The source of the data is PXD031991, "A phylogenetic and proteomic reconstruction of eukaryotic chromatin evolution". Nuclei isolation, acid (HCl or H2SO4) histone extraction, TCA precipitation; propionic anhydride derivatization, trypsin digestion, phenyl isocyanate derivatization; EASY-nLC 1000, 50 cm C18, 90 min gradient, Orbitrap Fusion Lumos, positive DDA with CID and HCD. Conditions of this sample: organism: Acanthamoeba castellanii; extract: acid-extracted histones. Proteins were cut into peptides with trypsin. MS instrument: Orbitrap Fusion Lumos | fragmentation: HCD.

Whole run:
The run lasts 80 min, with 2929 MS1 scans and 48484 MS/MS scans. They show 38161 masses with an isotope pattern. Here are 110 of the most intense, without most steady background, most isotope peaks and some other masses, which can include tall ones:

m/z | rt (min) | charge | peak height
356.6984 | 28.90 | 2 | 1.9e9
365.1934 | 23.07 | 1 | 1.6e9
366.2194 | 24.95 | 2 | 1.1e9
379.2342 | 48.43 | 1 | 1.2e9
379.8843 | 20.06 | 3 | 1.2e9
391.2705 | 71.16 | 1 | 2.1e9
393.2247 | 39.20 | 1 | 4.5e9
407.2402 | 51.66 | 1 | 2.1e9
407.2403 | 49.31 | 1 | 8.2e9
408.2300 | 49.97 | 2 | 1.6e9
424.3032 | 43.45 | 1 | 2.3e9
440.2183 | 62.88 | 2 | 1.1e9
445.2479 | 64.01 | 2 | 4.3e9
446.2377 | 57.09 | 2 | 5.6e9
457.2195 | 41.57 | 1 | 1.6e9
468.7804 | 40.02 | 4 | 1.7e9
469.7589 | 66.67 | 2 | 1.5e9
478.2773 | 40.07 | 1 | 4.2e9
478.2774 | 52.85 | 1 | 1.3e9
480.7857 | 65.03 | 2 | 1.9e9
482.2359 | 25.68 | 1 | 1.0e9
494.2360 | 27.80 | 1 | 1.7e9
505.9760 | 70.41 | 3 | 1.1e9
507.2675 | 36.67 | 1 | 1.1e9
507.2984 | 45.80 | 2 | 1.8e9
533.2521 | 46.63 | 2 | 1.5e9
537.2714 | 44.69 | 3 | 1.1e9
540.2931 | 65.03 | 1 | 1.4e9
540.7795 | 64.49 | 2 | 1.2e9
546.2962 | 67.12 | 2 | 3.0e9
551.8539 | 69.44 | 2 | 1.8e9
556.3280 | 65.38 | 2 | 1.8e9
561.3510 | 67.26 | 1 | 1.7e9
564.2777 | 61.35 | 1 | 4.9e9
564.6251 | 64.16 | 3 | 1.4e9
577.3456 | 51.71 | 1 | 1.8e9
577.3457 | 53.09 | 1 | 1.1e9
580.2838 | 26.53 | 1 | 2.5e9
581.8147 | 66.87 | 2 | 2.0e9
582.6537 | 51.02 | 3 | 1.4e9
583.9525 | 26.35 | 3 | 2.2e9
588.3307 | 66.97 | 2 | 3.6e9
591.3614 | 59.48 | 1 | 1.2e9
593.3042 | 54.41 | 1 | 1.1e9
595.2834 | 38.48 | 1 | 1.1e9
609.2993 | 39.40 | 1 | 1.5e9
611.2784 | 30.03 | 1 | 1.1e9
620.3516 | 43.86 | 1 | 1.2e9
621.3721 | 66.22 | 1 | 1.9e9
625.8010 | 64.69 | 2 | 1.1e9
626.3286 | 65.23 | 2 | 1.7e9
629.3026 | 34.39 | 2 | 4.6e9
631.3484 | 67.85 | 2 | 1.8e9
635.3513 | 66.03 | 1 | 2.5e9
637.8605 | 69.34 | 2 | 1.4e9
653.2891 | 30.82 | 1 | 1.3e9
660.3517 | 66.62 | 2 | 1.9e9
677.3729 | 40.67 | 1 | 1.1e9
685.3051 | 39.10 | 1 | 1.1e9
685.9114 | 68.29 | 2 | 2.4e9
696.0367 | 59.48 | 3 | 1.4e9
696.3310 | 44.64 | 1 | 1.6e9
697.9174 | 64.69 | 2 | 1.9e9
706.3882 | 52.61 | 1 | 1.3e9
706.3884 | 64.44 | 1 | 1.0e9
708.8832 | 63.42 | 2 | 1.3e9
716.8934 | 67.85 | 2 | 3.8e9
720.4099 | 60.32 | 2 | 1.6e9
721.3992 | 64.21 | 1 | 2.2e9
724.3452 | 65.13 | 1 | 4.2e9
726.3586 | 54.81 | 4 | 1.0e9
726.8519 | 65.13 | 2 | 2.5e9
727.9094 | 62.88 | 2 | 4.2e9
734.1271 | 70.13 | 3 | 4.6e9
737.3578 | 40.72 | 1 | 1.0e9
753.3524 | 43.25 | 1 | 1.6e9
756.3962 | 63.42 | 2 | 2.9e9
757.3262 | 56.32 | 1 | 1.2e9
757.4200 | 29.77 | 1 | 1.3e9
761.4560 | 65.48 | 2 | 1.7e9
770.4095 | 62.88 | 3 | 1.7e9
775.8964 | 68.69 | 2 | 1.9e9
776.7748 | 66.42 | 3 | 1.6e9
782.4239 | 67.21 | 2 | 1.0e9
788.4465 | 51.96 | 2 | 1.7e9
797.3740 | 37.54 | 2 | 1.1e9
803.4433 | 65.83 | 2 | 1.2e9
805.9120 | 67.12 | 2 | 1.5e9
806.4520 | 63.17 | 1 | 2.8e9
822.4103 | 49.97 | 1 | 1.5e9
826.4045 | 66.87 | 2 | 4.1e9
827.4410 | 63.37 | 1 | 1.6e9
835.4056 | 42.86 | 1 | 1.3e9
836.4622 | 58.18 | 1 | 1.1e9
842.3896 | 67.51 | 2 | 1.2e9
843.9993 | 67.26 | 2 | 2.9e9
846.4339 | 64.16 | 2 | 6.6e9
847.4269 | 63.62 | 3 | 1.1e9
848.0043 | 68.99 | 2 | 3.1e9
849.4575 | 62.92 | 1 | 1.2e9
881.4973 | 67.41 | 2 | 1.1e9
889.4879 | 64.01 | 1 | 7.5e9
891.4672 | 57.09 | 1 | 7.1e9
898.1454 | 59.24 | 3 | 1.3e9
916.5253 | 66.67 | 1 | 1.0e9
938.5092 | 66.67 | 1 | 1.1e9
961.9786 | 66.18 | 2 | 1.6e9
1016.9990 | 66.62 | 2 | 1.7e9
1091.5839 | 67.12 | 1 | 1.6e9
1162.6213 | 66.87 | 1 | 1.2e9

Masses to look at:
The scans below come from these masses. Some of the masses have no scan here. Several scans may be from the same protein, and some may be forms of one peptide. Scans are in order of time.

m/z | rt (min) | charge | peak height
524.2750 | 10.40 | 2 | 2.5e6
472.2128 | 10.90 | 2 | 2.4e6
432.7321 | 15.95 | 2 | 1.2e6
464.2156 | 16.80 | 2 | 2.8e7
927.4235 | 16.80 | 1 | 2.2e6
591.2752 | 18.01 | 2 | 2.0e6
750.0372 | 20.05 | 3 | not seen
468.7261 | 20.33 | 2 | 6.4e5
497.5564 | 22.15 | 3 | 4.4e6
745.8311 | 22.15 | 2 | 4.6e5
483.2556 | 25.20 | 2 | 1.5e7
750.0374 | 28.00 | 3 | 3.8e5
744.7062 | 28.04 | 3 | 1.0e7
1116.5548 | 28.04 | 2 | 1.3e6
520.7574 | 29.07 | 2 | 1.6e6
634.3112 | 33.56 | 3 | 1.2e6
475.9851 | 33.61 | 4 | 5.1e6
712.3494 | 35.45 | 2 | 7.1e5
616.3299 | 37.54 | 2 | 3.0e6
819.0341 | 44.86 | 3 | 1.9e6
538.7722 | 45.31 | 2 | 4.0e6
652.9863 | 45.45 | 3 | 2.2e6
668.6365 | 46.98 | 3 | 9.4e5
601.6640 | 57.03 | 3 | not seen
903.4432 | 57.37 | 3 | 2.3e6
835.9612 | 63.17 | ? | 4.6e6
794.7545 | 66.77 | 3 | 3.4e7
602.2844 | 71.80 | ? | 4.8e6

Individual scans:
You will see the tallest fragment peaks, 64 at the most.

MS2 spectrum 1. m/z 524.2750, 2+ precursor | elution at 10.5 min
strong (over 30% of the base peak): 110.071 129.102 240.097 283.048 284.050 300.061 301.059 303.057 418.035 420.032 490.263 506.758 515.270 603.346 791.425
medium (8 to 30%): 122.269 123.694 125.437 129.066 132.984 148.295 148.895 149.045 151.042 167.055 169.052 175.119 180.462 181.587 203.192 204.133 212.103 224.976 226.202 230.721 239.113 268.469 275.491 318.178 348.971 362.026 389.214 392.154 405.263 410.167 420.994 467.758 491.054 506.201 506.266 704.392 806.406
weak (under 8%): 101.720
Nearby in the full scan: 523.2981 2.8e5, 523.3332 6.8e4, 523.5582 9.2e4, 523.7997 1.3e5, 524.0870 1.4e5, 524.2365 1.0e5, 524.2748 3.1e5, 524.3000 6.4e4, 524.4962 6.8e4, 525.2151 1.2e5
Call: QQSTLTANGK [high]
Protein: Uncharacterized protein (NVIE_016740, A0A060HS03, Nitrososphaera viennensis)
Explained peaks: 129.102 [y1-H2O]; 204.133 [y2]; 239.113 [b2-H2O]; 240.097 [b2-NH3]; 318.178 [y3]; 389.214 [y4]; 490.263 [y5]; 515.270 [precursor-H2O(2+)]; 603.346 [y6]; 704.392 [y7]; 791.425 [y8]

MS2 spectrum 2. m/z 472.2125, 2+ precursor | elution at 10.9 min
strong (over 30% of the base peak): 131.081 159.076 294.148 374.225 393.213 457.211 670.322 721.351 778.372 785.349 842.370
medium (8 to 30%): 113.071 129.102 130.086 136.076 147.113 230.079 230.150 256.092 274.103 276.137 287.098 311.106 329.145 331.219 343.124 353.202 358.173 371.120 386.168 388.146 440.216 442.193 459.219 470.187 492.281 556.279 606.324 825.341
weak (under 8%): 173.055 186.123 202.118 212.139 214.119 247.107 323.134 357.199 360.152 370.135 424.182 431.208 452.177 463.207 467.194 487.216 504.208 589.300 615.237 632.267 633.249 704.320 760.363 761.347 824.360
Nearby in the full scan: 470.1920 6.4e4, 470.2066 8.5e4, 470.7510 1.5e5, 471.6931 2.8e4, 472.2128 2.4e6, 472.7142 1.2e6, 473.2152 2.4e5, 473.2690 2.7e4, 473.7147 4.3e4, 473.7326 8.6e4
Call: TGDNVYM(ox)K [high]
Protein: Uncharacterized protein (NVIE_016740, A0A060HS03, Nitrososphaera viennensis)
Explained peaks: 129.102 [y1-H2O]; 130.086 [y1-NH3]; 131.081 [a2]; 136.076 [immonium Y]; 147.113 [y1]; 159.076 [b2]; 173.055 [int(GD)]; 186.123 [int(NV-CO)]; 214.119 [int(NV)]; 230.079 [int(DN)]; 230.150 [y2-CH4SO]; 256.092 [b3-H2O]; 274.103 [b3]; 276.137 [y2-H2O]; 287.098 [int(GDN)]; 294.148 [y2]; 311.106 [int(YM(ox))]; 329.145 [int(DNV)]; 360.152 [a4]; 370.135 [b4-H2O]; 371.120 [b4-NH3]; 386.168 [int(GDNV)]; 388.146 [b4]; 393.213 [y3-CH4SO]; 440.216 [precursor-CH4SO(2+)]; 457.211 [y3]; 459.219 [a5]; 463.207 [precursor-H2O(2+)]; 470.187 [b5-NH3]; 487.216 [b5]; 492.281 [y4-CH4SO]; 556.279 [y4]; 606.324 [y5-CH4SO]; 632.267 [b6-H2O]; 633.249 [b6-NH3]; 670.322 [y5]; 721.351 [y6-CH4SO]; 778.372 [y7-CH4SO]; 785.349 [y6]; 824.360 [y7-H2O]; 825.341 [y7-NH3]; 842.370 [y7]

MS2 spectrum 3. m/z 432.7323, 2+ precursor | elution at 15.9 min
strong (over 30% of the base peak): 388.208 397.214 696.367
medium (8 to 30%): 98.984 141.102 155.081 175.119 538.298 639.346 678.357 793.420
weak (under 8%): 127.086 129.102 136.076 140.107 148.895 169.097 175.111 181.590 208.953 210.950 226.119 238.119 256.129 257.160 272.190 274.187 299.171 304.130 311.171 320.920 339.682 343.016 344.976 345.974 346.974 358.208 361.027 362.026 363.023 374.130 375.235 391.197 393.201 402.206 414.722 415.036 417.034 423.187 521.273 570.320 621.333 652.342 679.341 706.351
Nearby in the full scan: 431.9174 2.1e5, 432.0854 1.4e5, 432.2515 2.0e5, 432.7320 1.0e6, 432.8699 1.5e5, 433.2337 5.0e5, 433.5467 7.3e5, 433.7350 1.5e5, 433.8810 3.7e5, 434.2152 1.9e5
Call: APGTYTVR [high]
Protein: Uncharacterized protein (NVIE_016740, A0A060HS03, Nitrososphaera viennensis)
Explained peaks: 127.086 [int(PG-CO)]; 136.076 [immonium Y]; 141.102 [a2]; 155.081 [int(PG)]; 169.097 [b2]; 175.119 [y1]; 226.119 [b3]; 238.119 [int(PGT-H2O)]; 256.129 [int(PGT)]; 257.160 [y2-NH3]; 274.187 [y2]; 311.171 [y5-H2O(2+)]; 339.682 [y6-H2O(2+)]; 358.208 [y3-NH3]; 375.235 [y3]; 388.208 [y7-H2O(2+)]; 397.214 [y7(2+)]; 423.187 [int(GTYT)]; 521.273 [y4-NH3]; 538.298 [y4]; 621.333 [y5-H2O]; 639.346 [y5]; 678.357 [y6-H2O]; 679.341 [y6-NH3]; 696.367 [y6]; 793.420 [y7]

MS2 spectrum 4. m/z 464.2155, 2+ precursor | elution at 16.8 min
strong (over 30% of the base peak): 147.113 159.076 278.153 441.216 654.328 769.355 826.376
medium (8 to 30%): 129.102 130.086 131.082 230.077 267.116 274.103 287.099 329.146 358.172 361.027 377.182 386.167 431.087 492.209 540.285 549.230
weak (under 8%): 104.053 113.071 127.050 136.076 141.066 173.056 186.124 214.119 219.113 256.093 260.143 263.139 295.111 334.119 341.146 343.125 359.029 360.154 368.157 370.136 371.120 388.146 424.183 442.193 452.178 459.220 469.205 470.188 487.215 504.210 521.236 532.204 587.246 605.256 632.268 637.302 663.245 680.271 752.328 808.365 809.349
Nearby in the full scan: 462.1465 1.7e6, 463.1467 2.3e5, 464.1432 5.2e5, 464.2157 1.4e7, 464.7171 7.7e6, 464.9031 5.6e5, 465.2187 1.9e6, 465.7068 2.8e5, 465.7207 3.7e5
Relative to scan 2, the neutral mass is about 15.99 Da lighter. Shared peaks include scan 2's b2, b3, b4, b5 and y1. Moved by the same mass: that scan's y2 to 278.153, y3 to 441.216, y4 to 540.285, y5 to 654.328, y6 to 769.355.
Call: TGDNVYMK [high]
Protein: Uncharacterized protein (NVIE_016740, A0A060HS03, Nitrososphaera viennensis)
Explained peaks: 104.053 [immonium M]; 129.102 [y1-H2O]; 130.086 [y1-NH3]; 131.082 [a2]; 136.076 [immonium Y]; 141.066 [b2-H2O]; 147.113 [y1]; 159.076 [b2]; 173.056 [int(GD)]; 186.124 [int(NV-CO)]; 214.119 [int(NV)]; 230.077 [int(DN)]; 256.093 [b3-H2O]; 260.143 [y2-H2O]; 263.139 [int(VY)]; 267.116 [int(YM-CO)]; 274.103 [b3]; 278.153 [y2]; 287.099 [int(GDN)]; 295.111 [int(YM)]; 329.146 [int(DNV)]; 360.154 [a4]; 370.136 [b4-H2O]; 371.120 [b4-NH3]; 377.182 [int(NVY)]; 386.167 [int(GDNV)]; 388.146 [b4]; 441.216 [y3]; 459.220 [a5]; 469.205 [b5-H2O]; 470.188 [b5-NH3]; 487.215 [b5]; 492.209 [int(DNVY)]; 540.285 [y4]; 632.268 [b6-H2O]; 637.302 [y5-NH3]; 654.328 [y5]; 752.328 [y6-NH3]; 769.355 [y6]; 808.365 [y7-H2O]; 809.349 [y7-NH3]; 826.376 [y7]

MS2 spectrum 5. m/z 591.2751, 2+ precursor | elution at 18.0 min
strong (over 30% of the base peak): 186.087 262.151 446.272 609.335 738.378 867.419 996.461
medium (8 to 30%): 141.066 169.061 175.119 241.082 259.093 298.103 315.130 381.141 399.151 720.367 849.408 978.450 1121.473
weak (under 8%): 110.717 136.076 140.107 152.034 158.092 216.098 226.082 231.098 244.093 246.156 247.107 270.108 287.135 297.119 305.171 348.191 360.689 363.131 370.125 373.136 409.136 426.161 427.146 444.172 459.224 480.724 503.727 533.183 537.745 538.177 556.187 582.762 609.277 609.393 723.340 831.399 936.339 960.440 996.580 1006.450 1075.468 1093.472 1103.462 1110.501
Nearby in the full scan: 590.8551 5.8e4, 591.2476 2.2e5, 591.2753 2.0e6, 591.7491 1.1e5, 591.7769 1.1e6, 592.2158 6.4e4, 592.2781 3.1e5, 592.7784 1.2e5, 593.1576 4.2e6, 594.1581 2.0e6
Call: ANEEEYK(prop)SR [fairly high]
Protein: Large ribosomal subunit protein uL18 (rpl18p, A0A060HR24, Nitrososphaera viennensis)
Explained peaks: 136.076 [immonium Y]; 158.092 [a2]; 169.061 [b2-NH3]; 175.119 [y1]; 186.087 [b2]; 216.098 [int(NE-CO)]; 226.082 [int(NE-H2O)]; 231.098 [int(EE-CO)]; 241.082 [int(EE-H2O)]; 244.093 [int(NE)]; 259.093 [int(EE)]; 262.151 [y2]; 287.135 [a3]; 297.119 [b3-H2O]; 298.103 [b3-NH3]; 305.171 [y4(2+)]; 315.130 [b3]; 348.191 [int(YK(prop))]; 360.689 [y5-H2O(2+)]; 373.136 [int(NEE)]; 426.161 [b4-H2O]; 427.146 [b4-NH3]; 444.172 [b4]; 446.272 [y3]; 556.187 [b5-NH3]; 582.762 [precursor-NH3(2+)]; 609.335 [y4]; 720.367 [y5-H2O]; 738.378 [y5]; 849.408 [y6-H2O]; 867.419 [y6]; 978.450 [y7-H2O]; 996.461 [y7]; 1093.472 [y8-NH3]; 1110.501 [y8]

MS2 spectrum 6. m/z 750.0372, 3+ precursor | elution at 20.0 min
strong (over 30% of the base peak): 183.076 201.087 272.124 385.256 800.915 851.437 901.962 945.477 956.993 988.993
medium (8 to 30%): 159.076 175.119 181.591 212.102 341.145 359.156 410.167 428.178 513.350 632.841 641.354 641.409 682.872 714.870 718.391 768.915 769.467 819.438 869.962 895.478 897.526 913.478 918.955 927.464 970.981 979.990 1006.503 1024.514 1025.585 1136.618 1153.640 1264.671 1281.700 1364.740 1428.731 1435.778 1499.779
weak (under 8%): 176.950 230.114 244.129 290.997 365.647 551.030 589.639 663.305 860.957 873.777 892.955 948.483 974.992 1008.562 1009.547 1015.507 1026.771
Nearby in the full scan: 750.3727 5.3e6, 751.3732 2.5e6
Call: (ac)-SAASSTTTAM(ox)QQQQQQKPIR [high]
Protein: Methylmalonyl-CoA mutase, small subunit, C-terminus (NVIE_028640, A0A060HKU6, Nitrososphaera viennensis)
Explained peaks: 159.076 [int(AS)]; 175.119 [y1]; 183.076 [b2-H2O]; 201.087 [b2]; 212.102 [int(AAS-H2O)]; 230.114 [int(AAS)]; 244.129 [a3]; 272.124 [b3]; 341.145 [b4-H2O]; 359.156 [b4]; 385.256 [y3]; 428.178 [b5-H2O]; 513.350 [y4]; 632.841 [y10-NH3(2+)]; 641.354 [y10(2+)]; 641.409 [y5]; 682.872 [y11-CH4SO(2+)]; 714.870 [y11(2+)]; 768.915 [y13-CH4SO(2+)]; 769.467 [y6]; 800.915 [y13(2+)]; 819.438 [y14-CH4SO(2+)]; 851.437 [y14(2+)]; 869.962 [y15-CH4SO(2+)]; 892.955 [y15-H2O(2+)]; 897.526 [y7]; 901.962 [y15(2+)]; 913.478 [y16-CH4SO(2+)]; 945.477 [y16(2+)]; 956.993 [y17-CH4SO(2+)]; 979.990 [y17-H2O(2+)]; 988.993 [y17(2+)]; 1008.562 [y8-NH3]; 1015.507 [y18-H2O(2+)]; 1024.514 [y18(2+)]; 1025.585 [y8]; 1136.618 [y9-NH3]; 1153.640 [y9]; 1264.671 [y10-NH3]; 1281.700 [y10]; 1364.740 [y11-CH4SO]; 1428.731 [y11]; 1435.778 [y12-CH4SO]; 1499.779 [y12]

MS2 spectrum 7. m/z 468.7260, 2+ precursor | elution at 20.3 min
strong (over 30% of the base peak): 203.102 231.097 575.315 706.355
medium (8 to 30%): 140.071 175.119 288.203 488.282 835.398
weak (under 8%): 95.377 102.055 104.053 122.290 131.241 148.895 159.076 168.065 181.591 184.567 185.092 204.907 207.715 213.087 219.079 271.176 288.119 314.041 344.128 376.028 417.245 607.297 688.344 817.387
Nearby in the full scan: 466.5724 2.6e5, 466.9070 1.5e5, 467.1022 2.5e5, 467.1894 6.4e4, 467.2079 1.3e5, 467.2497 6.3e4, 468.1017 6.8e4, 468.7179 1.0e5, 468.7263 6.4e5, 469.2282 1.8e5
Call: TEMSAEIR [high]
Protein: Archaeal thermosome (ths5, A0A060HJE7, Nitrososphaera viennensis)
Explained peaks: 102.055 [immonium E]; 104.053 [immonium M]; 159.076 [int(SA)]; 175.119 [y1]; 203.102 [a2]; 213.087 [b2-H2O]; 219.079 [int(MS)]; 231.097 [b2]; 271.176 [y2-NH3]; 288.119 [int(SAE)]; 288.203 [y2]; 344.128 [b3-H2O]; 417.245 [y3]; 488.282 [y4]; 575.315 [y5]; 688.344 [y6-H2O]; 706.355 [y6]; 817.387 [y7-H2O]; 835.398 [y7]

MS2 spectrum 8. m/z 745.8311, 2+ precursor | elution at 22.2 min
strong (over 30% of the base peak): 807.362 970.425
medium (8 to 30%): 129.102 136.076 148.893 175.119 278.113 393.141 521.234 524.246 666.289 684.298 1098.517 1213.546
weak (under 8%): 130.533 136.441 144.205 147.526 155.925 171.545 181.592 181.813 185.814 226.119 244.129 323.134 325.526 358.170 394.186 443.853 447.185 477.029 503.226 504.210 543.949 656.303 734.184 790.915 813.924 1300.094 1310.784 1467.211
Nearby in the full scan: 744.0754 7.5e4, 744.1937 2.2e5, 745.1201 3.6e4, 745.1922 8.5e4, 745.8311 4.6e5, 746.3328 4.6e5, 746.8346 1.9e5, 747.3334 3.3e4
Call: YNDKYPADYADR [high]
Protein: Uncharacterized protein (NVIE_016740, A0A060HS03, Nitrososphaera viennensis)
Explained peaks: 136.076 [immonium Y]; 175.119 [y1]; 244.129 [int(DK)]; 278.113 [b2]; 358.170 [int(NDK)]; 393.141 [b3]; 447.185 [int(YPAD)]; 503.226 [b4-H2O]; 504.210 [b4-NH3]; 521.234 [b4]; 524.246 [y4]; 656.303 [a5]; 666.289 [b5-H2O]; 684.298 [b5]; 807.362 [y7]; 970.425 [y8]; 1098.517 [y9]; 1213.546 [y10]

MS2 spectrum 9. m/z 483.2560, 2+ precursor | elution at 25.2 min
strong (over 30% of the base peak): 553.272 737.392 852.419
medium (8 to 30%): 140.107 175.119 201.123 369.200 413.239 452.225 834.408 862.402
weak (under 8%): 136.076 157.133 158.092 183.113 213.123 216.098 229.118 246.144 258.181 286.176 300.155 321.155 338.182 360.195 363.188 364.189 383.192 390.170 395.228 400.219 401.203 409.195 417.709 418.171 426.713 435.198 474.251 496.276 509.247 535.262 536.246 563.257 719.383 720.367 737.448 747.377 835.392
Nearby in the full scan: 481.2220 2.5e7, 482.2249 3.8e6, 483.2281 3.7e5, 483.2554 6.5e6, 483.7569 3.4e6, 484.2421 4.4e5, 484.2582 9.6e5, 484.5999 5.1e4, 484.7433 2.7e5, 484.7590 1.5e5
Call: LDK(prop)TNYR [fairly high]
Protein: Large ribosomal subunit protein uL18 (rpl18p, A0A060HR24, Nitrososphaera viennensis)
Explained peaks: 136.076 [immonium Y]; 158.092 [y1-NH3]; 175.119 [y1]; 201.123 [a2]; 216.098 [int(TN)]; 229.118 [b2]; 258.181 [int(K(prop)T-CO)]; 286.176 [int(K(prop)T)]; 300.155 [int(DK(prop))]; 321.155 [y2-NH3]; 338.182 [y2]; 360.195 [y5-H2O(2+)]; 369.200 [y5(2+)]; 383.192 [int(DK(prop)T-H2O)]; 395.228 [b3-H2O]; 400.219 [int(K(prop)TN)]; 401.203 [int(DK(prop)T)]; 413.239 [b3]; 417.709 [y6-H2O(2+)]; 426.713 [y6(2+)]; 435.198 [y3-NH3]; 452.225 [y3]; 474.251 [precursor-H2O(2+)]; 496.276 [b4-H2O]; 535.262 [y4-H2O]; 536.246 [y4-NH3]; 553.272 [y4]; 719.383 [y5-H2O]; 720.367 [y5-NH3]; 737.392 [y5]; 834.408 [y6-H2O]; 835.392 [y6-NH3]; 852.419 [y6]

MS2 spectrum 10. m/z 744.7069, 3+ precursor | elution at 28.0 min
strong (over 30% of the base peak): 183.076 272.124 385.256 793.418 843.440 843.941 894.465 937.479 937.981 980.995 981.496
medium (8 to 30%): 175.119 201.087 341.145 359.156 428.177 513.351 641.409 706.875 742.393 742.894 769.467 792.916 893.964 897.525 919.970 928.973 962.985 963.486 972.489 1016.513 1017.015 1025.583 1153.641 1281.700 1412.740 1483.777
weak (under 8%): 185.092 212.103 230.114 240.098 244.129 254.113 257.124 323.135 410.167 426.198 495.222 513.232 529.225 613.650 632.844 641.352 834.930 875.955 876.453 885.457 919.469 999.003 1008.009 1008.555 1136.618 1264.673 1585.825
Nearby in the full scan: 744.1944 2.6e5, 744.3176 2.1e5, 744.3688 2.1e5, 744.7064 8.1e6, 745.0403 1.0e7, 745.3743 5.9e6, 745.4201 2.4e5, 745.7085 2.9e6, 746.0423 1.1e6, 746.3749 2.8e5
Compared with scan 6, the neutral mass is about 15.99 Da lighter. Recurring here: scan 6's y4, y5, y6, y7, y8, y9, y10 and y10(2+). Shifted by that mass, divided by the ion's charge: that scan's y11 to 1412.740, y11(2+) to 706.875, y12 to 1483.777, y13(2+) to 792.916, y14(2+) to 843.440.
Call: (ac)-SAASSTTTAMQQQQQQKPIR [high]
Protein: Methylmalonyl-CoA mutase, small subunit, C-terminus (NVIE_028640, A0A060HKU6, Nitrososphaera viennensis)
Explained peaks: 175.119 [y1]; 183.076 [b2-H2O]; 201.087 [b2]; 212.103 [int(AAS-H2O)]; 230.114 [int(AAS)]; 244.129 [a3]; 254.113 [b3-H2O]; 257.124 [int(QQ)]; 272.124 [b3]; 341.145 [b4-H2O]; 359.156 [b4]; 385.256 [y3]; 428.177 [b5-H2O]; 513.351 [y4]; 529.225 [b6-H2O]; 632.844 [y10-NH3(2+)]; 641.352 [y10(2+)]; 641.409 [y5]; 706.875 [y11(2+)]; 742.393 [y12(2+)]; 742.894 [y12(2+)+i]; 769.467 [y6]; 792.916 [y13(2+)]; 793.418 [y13(2+)+i]; 834.930 [y14-NH3(2+)]; 843.440 [y14(2+)]; 843.941 [y14(2+)+i]; 885.457 [y15-NH3(2+)]; 893.964 [y15(2+)]; 894.465 [y15(2+)+i]; 897.525 [y7]; 928.973 [y16-NH3(2+)]; 937.479 [y16(2+)]; 937.981 [y16(2+)+i]; 972.489 [y17-NH3(2+)]; 980.995 [y17(2+)]; 981.496 [y17(2+)+i]; 1008.009 [y18-NH3(2+)]; 1008.555 [y8-NH3]; 1016.513 [y18(2+)]; 1017.015 [y18(2+)+i]; 1025.583 [y8]; 1136.618 [y9-NH3]; 1153.641 [y9]; 1264.673 [y10-NH3]; 1281.700 [y10]; 1412.740 [y11]; 1483.777 [y12]

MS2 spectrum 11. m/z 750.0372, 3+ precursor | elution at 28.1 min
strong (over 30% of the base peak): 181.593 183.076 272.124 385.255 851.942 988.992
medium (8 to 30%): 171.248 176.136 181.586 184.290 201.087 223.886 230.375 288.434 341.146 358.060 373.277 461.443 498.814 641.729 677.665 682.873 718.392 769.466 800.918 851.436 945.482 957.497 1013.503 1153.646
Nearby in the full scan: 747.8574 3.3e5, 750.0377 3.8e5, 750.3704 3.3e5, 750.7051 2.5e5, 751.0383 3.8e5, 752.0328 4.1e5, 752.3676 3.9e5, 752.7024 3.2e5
The same precursor as scan 6, but 8 min later. Recurring here: that scan's b3, y3, y6, y9, y13(2+), y14(2+), y16(2+) and y17(2+).
Call: (ac)-SAASSTTTAM(ox)QQQQQQKPIR [fairly high]
Protein: Methylmalonyl-CoA mutase, small subunit, C-terminus (NVIE_028640, A0A060HKU6, Nitrososphaera viennensis)
Explained peaks: 183.076 [b2-H2O]; 201.087 [b2]; 272.124 [b3]; 341.146 [b4-H2O]; 385.255 [y3]; 769.466 [y6]; 800.918 [y13(2+)]; 851.436 [y14(2+)]; 851.942 [y14(2+)+i]; 945.482 [y16(2+)]; 988.992 [y17(2+)]; 1153.646 [y9]

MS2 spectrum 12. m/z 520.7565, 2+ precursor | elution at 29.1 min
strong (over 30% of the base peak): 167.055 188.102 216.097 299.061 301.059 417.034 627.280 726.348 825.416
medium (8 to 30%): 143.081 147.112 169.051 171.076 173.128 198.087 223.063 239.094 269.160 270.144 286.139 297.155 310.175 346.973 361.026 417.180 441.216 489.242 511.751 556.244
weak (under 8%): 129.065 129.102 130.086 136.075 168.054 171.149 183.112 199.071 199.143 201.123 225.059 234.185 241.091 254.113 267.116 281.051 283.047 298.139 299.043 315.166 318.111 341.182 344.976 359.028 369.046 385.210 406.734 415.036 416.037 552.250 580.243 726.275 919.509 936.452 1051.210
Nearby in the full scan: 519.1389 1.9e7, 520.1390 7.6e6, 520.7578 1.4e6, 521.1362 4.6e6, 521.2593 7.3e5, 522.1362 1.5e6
Call: NTVVADMYK [high]
Protein: Archaeal thermosome (ths5, A0A060HJE7, Nitrososphaera viennensis)
Explained peaks: 129.102 [y1-H2O]; 130.086 [y1-NH3]; 136.075 [immonium Y]; 147.112 [y1]; 171.149 [int(VV-CO)]; 173.128 [int(TV-CO)]; 183.112 [int(TV-H2O)]; 188.102 [a2]; 198.087 [b2-H2O]; 199.071 [b2-NH3]; 199.143 [int(VV)]; 201.123 [int(TV)]; 216.097 [b2]; 286.139 [int(VAD)]; 297.155 [b3-H2O]; 298.139 [b3-NH3]; 310.175 [y2]; 315.166 [b3]; 318.111 [int(ADM)]; 385.210 [int(VVAD)]; 417.180 [int(VADM)]; 441.216 [y3]; 511.751 [precursor-H2O(2+)]; 556.244 [y4]; 627.280 [y5]; 726.348 [y6]; 825.416 [y7]

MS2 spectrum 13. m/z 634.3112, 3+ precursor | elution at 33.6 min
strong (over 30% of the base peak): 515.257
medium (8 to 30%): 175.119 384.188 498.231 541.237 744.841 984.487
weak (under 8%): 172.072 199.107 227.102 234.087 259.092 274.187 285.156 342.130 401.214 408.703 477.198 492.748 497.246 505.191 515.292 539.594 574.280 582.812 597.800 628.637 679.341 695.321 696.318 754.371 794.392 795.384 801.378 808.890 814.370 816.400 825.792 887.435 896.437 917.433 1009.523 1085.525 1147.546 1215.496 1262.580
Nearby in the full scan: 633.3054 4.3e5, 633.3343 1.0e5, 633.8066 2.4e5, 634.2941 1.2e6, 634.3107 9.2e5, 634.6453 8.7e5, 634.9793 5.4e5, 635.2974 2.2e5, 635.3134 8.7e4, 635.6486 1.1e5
Call: NGLKPEDYPAHFEEVR [high]
Protein: Large ribosomal subunit protein uL18 (rpl18p, A0A060HR24, Nitrososphaera viennensis)
Explained peaks: 172.072 [b2]; 175.119 [y1]; 274.187 [y2]; 285.156 [b3]; 342.130 [int(PED)]; 408.703 [y6(2+)]; 492.748 [y8(2+)]; 505.191 [int(PEDY)]; 539.594 [y13(3+)]; 574.280 [y9(2+)]; 628.637 [precursor-NH3(3+)]; 679.341 [y5]; 696.318 [y11(2+)]; 744.841 [y12(2+)]; 754.371 [b7]; 808.890 [y13(2+)]; 814.370 [b14(2+)]; 816.400 [y6]; 887.435 [y7]; 917.433 [b8]; 984.487 [y8]; 1085.525 [b10]; 1147.546 [y9]; 1262.580 [y10]

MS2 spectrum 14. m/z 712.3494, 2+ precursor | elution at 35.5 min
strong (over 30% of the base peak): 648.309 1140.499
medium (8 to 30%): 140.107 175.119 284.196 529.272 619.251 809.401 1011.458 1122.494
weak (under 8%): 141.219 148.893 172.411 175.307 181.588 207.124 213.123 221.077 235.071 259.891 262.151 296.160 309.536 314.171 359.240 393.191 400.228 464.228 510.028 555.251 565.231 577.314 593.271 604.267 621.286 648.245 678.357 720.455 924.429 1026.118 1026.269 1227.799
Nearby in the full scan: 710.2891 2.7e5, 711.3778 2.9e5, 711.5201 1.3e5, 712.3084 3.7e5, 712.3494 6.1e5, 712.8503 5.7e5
Call: VK(prop)ESDMTK(prop)MSR [fairly high]
Protein: Archaeal thermosome (ths5, A0A060HJE7, Nitrososphaera viennensis)
Explained peaks: 175.119 [y1]; 262.151 [y2]; 284.196 [b2]; 393.191 [y3]; 577.314 [y4]; 678.357 [y5]; 809.401 [y6]; 924.429 [y7]; 1011.458 [y8]; 1122.494 [y9-H2O]; 1140.499 [y9]

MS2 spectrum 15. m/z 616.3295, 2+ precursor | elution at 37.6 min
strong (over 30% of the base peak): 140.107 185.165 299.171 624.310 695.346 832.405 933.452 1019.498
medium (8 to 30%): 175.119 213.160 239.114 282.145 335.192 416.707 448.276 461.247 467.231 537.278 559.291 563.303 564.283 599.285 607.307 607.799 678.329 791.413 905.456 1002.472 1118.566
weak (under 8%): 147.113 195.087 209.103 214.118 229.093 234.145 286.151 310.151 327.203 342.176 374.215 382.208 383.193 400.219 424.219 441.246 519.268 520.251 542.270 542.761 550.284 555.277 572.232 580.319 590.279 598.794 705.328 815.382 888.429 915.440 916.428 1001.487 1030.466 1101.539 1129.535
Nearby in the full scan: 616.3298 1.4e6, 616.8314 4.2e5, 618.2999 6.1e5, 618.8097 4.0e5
Call: IVNNLDDLTSK [high]
Protein: Archaeal thermosome (ths5, A0A060HJE7, Nitrososphaera viennensis)
Explained peaks: 147.113 [y1]; 185.165 [a2]; 213.160 [b2]; 234.145 [y2]; 327.203 [b3]; 335.192 [y3]; 342.176 [int(NNL)]; 424.219 [b4-NH3]; 441.246 [b4]; 448.276 [y4]; 563.303 [y5]; 678.329 [y6]; 791.413 [y7]; 888.429 [y8-NH3]; 905.456 [y8]; 1001.487 [y9-H2O]; 1002.472 [y9-NH3]; 1019.498 [y9]; 1101.539 [y10-NH3]; 1118.566 [y10]

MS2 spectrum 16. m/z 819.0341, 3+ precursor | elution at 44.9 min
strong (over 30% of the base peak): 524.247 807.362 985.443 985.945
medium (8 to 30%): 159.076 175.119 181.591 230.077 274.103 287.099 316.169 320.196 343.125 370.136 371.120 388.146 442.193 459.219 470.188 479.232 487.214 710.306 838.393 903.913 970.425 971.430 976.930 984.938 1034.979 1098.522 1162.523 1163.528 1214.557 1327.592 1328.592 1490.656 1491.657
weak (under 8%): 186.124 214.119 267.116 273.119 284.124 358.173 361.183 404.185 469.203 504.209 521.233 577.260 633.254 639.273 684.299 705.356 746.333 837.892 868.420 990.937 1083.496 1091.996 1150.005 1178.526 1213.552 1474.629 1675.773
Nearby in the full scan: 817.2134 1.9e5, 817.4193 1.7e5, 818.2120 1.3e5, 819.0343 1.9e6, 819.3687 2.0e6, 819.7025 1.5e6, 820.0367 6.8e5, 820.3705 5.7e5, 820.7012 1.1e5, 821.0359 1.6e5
Against scan 8, the neutral mass is about 964.43 Da heavier. The peaks in common include scan 8's y1, y4, y7, y8, y9 and y10.
Call: TGDNVYMK(prop)YNDKYPADYADR [fairly high]
Protein: Uncharacterized protein (NVIE_016740, A0A060HS03, Nitrososphaera viennensis)
Explained peaks: 159.076 [b2]; 175.119 [y1]; 186.124 [int(NV-CO)]; 214.119 [int(NV)]; 230.077 [int(DN)]; 273.119 [y2-NH3]; 274.103 [b3]; 284.124 [int(PAD)]; 287.099 [int(GDN)]; 316.169 [int(MK(prop))]; 358.173 [int(NDK)]; 361.183 [y3]; 370.136 [b4-H2O]; 371.120 [b4-NH3]; 388.146 [b4]; 404.185 [y7(2+)]; 459.219 [a5]; 469.203 [b5-H2O]; 470.188 [b5-NH3]; 479.232 [int(YMK(prop))]; 487.214 [b5]; 521.233 [int(YNDK)]; 524.247 [y4]; 577.260 [int(K(prop)YND)]; 633.254 [b6-NH3]; 639.273 [y5]; 710.306 [y6]; 807.362 [y7]; 837.892 [y13(2+)]; 970.425 [y8]; 971.430 [y8+i]; 984.938 [y15(2+)]; 1098.522 [y9]; 1213.552 [y10]; 1327.592 [y11]; 1328.592 [y11+i]; 1490.656 [y12]; 1491.657 [y12+i]

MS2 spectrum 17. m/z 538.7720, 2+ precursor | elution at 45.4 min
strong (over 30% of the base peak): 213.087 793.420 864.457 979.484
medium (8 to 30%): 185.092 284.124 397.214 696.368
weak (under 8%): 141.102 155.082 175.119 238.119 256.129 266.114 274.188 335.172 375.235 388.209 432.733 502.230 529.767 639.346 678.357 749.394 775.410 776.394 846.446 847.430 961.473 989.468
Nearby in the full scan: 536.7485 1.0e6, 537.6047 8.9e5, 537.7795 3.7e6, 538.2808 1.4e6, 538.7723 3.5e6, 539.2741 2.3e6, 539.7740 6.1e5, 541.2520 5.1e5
Against scan 3, this peptide measures about 212.08 Da heavier. Shared peaks include that scan's y1, y2, y3, y5, y6, y7 and y7(2+).
Call: PDAPGTYTVR [high]
Protein: Uncharacterized protein (NVIE_016740, A0A060HS03, Nitrososphaera viennensis)
Explained peaks: 155.082 [int(PG)]; 175.119 [y1]; 185.092 [a2]; 213.087 [b2]; 256.129 [a3]; 266.114 [b3-H2O]; 274.188 [y2]; 284.124 [b3]; 375.235 [y3]; 388.209 [y7-H2O(2+)]; 397.214 [y7(2+)]; 432.733 [y8(2+)]; 529.767 [precursor-H2O(2+)]; 639.346 [y5]; 678.357 [y6-H2O]; 696.368 [y6]; 775.410 [y7-H2O]; 776.394 [y7-NH3]; 793.420 [y7]; 846.446 [y8-H2O]; 847.430 [y8-NH3]; 864.457 [y8]; 961.473 [y9-H2O]; 979.484 [y9]

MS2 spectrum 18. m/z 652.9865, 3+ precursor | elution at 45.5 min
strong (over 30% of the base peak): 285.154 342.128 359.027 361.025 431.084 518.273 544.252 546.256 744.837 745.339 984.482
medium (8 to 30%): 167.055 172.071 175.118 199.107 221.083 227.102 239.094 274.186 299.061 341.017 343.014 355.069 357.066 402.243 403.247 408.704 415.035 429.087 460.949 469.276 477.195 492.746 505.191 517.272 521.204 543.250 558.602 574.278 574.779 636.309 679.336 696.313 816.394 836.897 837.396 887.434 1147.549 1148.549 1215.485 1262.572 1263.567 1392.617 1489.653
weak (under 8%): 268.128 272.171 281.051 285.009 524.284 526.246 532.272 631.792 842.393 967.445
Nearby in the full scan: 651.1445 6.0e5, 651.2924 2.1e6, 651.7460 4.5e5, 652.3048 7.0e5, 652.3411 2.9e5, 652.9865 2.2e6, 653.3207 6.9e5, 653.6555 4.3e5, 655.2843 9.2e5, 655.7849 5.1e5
Compared with scan 13, this peptide measures about 56.03 Da heavier. Shared peaks include scan 13's y7, y8, y8(2+), y9, y9(2+), y10, y11(2+) and y12(2+). Shifted by that mass, divided by the ion's charge: scan 13's y13(2+) to 836.897.
Call: NGLK(prop)PEDYPAHFEEVR [fairly high]
Protein: Large ribosomal subunit protein uL18 (rpl18p, A0A060HR24, Nitrososphaera viennensis)
Explained peaks: 172.071 [b2]; 175.118 [y1]; 268.128 [b3-NH3]; 274.186 [y2]; 285.154 [b3]; 342.128 [int(PED)]; 408.704 [y6(2+)]; 469.276 [b4]; 492.746 [y8(2+)]; 505.191 [int(PEDY)]; 526.246 [int(K(prop)PED)]; 532.272 [y4]; 574.278 [y9(2+)]; 574.779 [y9(2+)+i]; 631.792 [y10(2+)]; 679.336 [y5]; 696.313 [y11(2+)]; 744.837 [y12(2+)]; 745.339 [y12(2+)+i]; 816.394 [y6]; 836.897 [y13(2+)]; 887.434 [y7]; 984.482 [y8]; 1147.549 [y9]; 1148.549 [y9+i]; 1262.572 [y10]; 1263.567 [y10+i]

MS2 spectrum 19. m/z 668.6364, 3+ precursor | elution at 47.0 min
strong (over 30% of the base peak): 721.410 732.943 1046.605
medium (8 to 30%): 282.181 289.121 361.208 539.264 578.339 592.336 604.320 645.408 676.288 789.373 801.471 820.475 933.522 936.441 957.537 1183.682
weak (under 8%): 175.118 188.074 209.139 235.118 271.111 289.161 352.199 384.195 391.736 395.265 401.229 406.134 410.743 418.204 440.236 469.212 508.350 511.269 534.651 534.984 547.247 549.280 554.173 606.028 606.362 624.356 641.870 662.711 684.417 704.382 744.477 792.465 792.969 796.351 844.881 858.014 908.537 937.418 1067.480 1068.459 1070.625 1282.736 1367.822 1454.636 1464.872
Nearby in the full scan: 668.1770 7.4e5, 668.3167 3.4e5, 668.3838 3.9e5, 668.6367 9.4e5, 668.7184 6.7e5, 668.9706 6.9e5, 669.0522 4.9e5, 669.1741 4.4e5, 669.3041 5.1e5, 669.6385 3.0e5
Call: ISDPHQMQMFLEEENR [fairly high]
Protein: Archaeal thermosome (ths5, A0A060HJE7, Nitrososphaera viennensis)
Explained peaks: 175.118 [y1]; 289.161 [y2]; 418.204 [y3]; 469.212 [b8(2+)]; 547.247 [y4]; 676.288 [y5]; 789.373 [y6]; 796.351 [y12(2+)]; 844.881 [y13(2+)]; 936.441 [y7]; 937.418 [b8]; 1067.480 [y8]; 1068.459 [b9]; 1454.636 [y11]

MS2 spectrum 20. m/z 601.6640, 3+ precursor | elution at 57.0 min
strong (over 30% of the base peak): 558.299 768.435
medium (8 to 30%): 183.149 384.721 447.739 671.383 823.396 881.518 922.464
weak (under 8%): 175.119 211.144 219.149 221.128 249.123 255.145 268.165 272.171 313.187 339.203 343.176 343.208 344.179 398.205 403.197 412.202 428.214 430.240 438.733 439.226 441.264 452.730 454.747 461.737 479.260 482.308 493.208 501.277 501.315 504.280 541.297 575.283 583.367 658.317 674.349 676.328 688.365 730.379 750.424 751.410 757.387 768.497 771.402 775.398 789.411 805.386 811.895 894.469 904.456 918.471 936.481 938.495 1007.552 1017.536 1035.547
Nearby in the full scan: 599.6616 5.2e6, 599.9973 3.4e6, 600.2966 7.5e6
Call: PSKDFTFVLPIGASAPR [high]
Protein: Uncharacterized protein (NVIE_016740, A0A060HS03, Nitrososphaera viennensis)
Explained peaks: 175.119 [y1]; 183.149 [int(LP-CO)]; 211.144 [int(LP)]; 221.128 [int(FT-CO)]; 249.123 [int(FT)]; 255.145 [y2-NH3]; 268.165 [int(PIG)]; 272.171 [y2]; 313.187 [b3]; 339.203 [int(PIGA)]; 343.208 [y3]; 384.721 [y8(2+)]; 403.197 [b7-H2O(2+)]; 412.202 [b7(2+)]; 428.214 [b4]; 430.240 [y4]; 441.264 [y9(2+)]; 452.730 [b8-H2O(2+)]; 461.737 [b8(2+)]; 501.277 [y5]; 558.299 [y6]; 575.283 [b5]; 658.317 [b6-H2O]; 671.383 [y7]; 676.328 [b6]; 750.424 [y8-H2O]; 751.410 [y8-NH3]; 768.435 [y8]; 805.386 [b7-H2O]; 823.396 [b7]; 881.518 [y9]; 894.469 [a8]; 904.456 [b8-H2O]; 922.464 [b8]; 1007.552 [a9]; 1017.536 [b9-H2O]; 1035.547 [b9]

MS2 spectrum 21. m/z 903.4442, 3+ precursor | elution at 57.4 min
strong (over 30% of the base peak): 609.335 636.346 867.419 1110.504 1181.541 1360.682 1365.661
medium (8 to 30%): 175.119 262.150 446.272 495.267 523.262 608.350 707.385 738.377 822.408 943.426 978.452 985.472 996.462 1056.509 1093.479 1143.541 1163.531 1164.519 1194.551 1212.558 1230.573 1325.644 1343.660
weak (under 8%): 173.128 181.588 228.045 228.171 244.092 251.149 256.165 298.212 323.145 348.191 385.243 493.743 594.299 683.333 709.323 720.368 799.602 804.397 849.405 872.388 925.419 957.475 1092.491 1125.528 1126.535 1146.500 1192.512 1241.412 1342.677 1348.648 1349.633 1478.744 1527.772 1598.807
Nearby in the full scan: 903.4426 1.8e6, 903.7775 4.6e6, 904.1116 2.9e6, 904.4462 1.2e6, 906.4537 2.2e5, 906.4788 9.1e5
Against scan 5, this peptide measures about 1526.78 Da heavier. Shared peaks include scan 5's y1, y2, y3, y4, y5, y6, y7 and y8.
Call: ISGQHIADYASSLK(prop)ANEEEYK(prop)SR [fairly high]
Protein: Large ribosomal subunit protein uL18 (rpl18p, A0A060HR24, Nitrososphaera viennensis)
Explained peaks: 173.128 [a2]; 175.119 [y1]; 228.171 [int(K(prop)A-CO)]; 244.092 [int(NE)]; 251.149 [int(HI)]; 256.165 [int(K(prop)A)]; 262.150 [y2]; 298.212 [int(LK(prop))]; 323.145 [int(GQH)]; 348.191 [int(YK(prop))]; 385.243 [int(SLK(prop))]; 446.272 [y3]; 495.267 [a5]; 523.262 [b5]; 608.350 [a6]; 609.335 [y4]; 636.346 [b6]; 683.333 [y10(2+)]; 707.385 [b7]; 720.368 [y5-H2O]; 738.377 [y5]; 804.397 [b8-H2O]; 822.408 [b8]; 849.405 [y6-H2O]; 867.419 [y6]; 957.475 [a9]; 978.452 [y7-H2O]; 985.472 [b9]; 996.462 [y7]; 1056.509 [b10]; 1092.491 [y8-H2O]; 1093.479 [y8-NH3]; 1110.504 [y8]; 1125.528 [b11-H2O]; 1126.535 [b11-H2O+i]; 1143.541 [b11]; 1163.531 [y9-H2O]; 1164.519 [y9-NH3]; 1181.541 [y9]; 1212.558 [b12-H2O]; 1230.573 [b12]; 1325.644 [b13-H2O]; 1343.660 [b13]; 1365.661 [y10]; 1478.744 [y11]; 1527.772 [b14]; 1598.807 [b15]

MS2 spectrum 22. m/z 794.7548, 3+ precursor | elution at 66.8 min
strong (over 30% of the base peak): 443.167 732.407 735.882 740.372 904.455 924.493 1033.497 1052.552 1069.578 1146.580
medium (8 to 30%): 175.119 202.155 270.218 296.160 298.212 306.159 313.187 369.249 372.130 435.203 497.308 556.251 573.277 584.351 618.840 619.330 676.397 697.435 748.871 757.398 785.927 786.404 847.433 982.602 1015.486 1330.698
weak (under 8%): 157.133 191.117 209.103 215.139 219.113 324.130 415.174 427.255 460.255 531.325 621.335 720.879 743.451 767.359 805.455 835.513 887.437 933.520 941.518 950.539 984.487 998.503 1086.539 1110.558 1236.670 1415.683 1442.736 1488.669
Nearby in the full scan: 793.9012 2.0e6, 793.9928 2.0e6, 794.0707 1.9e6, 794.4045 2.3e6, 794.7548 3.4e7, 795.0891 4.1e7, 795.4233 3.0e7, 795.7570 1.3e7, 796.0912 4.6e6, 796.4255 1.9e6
Call: ALLK(prop)NGLKPEDYPAHFEEVR [very low] / ALLKNGLK(prop)PEDYPAHFEEVR [very low]
Localization is not certain.
Protein: Large ribosomal subunit protein uL18 (rpl18p, A0A060HR24, Nitrososphaera viennensis), if the peptide is right
Explained peaks (first sequence): 157.133 [a2]; 175.119 [y1]; 270.218 [a3]; 298.212 [b3]; 887.437 [y7]; 984.487 [y8]; 1488.669 [y12]

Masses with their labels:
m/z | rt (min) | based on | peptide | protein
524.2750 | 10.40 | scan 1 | QQSTLTANGK | Uncharacterized protein (A0A060HS03)
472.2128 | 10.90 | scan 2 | TGDNVYM(ox)K | Uncharacterized protein (A0A060HS03)
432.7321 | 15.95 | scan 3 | APGTYTVR | Uncharacterized protein (A0A060HS03)
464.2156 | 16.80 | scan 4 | TGDNVYMK | Uncharacterized protein (A0A060HS03)
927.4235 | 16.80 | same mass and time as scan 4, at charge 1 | TGDNVYMK | Uncharacterized protein (A0A060HS03)
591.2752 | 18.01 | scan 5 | ANEEEYK(prop)SR | rpl18p
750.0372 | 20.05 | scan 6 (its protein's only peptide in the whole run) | (ac)-SAASSTTTAM(ox)QQQQQQKPIR | Methylmalonyl-CoA mutase, small subunit, C-terminus (A0A060HKU6) (rests on one peptide)
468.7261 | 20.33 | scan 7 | TEMSAEIR | ths5
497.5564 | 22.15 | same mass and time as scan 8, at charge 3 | YNDKYPADYADR | Uncharacterized protein (A0A060HS03)
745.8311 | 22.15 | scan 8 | YNDKYPADYADR | Uncharacterized protein (A0A060HS03)
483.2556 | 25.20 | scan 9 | LDK(prop)TNYR | rpl18p
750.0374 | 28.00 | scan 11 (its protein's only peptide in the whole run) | (ac)-SAASSTTTAM(ox)QQQQQQKPIR | Methylmalonyl-CoA mutase, small subunit, C-terminus (A0A060HKU6) (rests on one peptide)
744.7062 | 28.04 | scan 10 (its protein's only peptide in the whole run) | (ac)-SAASSTTTAMQQQQQQKPIR | Methylmalonyl-CoA mutase, small subunit, C-terminus (A0A060HKU6) (rests on one peptide)
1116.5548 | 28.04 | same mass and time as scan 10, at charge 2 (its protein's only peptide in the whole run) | (ac)-SAASSTTTAMQQQQQQKPIR | Methylmalonyl-CoA mutase, small subunit, C-terminus (A0A060HKU6) (rests on one peptide)
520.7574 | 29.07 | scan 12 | NTVVADMYK | ths5
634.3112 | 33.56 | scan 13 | NGLKPEDYPAHFEEVR | rpl18p
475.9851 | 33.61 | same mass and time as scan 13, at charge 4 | NGLKPEDYPAHFEEVR | rpl18p
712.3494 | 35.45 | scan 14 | VK(prop)ESDMTK(prop)MSR | ths5
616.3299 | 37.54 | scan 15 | IVNNLDDLTSK | ths5
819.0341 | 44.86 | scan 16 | TGDNVYMK(prop)YNDKYPADYADR | Uncharacterized protein (A0A060HS03)
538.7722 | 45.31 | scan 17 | PDAPGTYTVR | Uncharacterized protein (A0A060HS03)
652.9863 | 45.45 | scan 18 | NGLK(prop)PEDYPAHFEEVR | rpl18p
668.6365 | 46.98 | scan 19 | ISDPHQMQMFLEEENR | ths5
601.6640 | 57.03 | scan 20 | PSKDFTFVLPIGASAPR | Uncharacterized protein (A0A060HS03)
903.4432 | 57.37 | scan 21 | ISGQHIADYASSLK(prop)ANEEEYK(prop)SR | rpl18p
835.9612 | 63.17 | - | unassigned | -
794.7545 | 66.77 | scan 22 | ALLK(prop)NGLKPEDYPAHFEEVR (only a guess) | rpl18p, if the peptide is right
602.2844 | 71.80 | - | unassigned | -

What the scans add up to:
- Scans 1, 2, 3, 4, 8, 16, 17 and 20: 7 peptides of Uncharacterized protein (NVIE_016740, A0A060HS03, Nitrososphaera viennensis). These scans cover residues 1046-1065, 1072-1088, 1151-1160 and 1169-1178 of its 1202 residues.
- Scans 5, 9, 13, 18 and 21: 4 peptides of Large ribosomal subunit protein uL18 (rpl18p, A0A060HR24, Nitrososphaera viennensis). These scans cover residues 12-18, 138-160 and 167-182 of its 237 residues. Scan 22 may belong here too.
- Scans 7, 12, 14, 15 and 19: 5 peptides of Archaeal thermosome (ths5, A0A060HJE7, Nitrososphaera viennensis). These scans cover residues 256-279, 321-331, 337-347 and 488-496 of its 557 residues.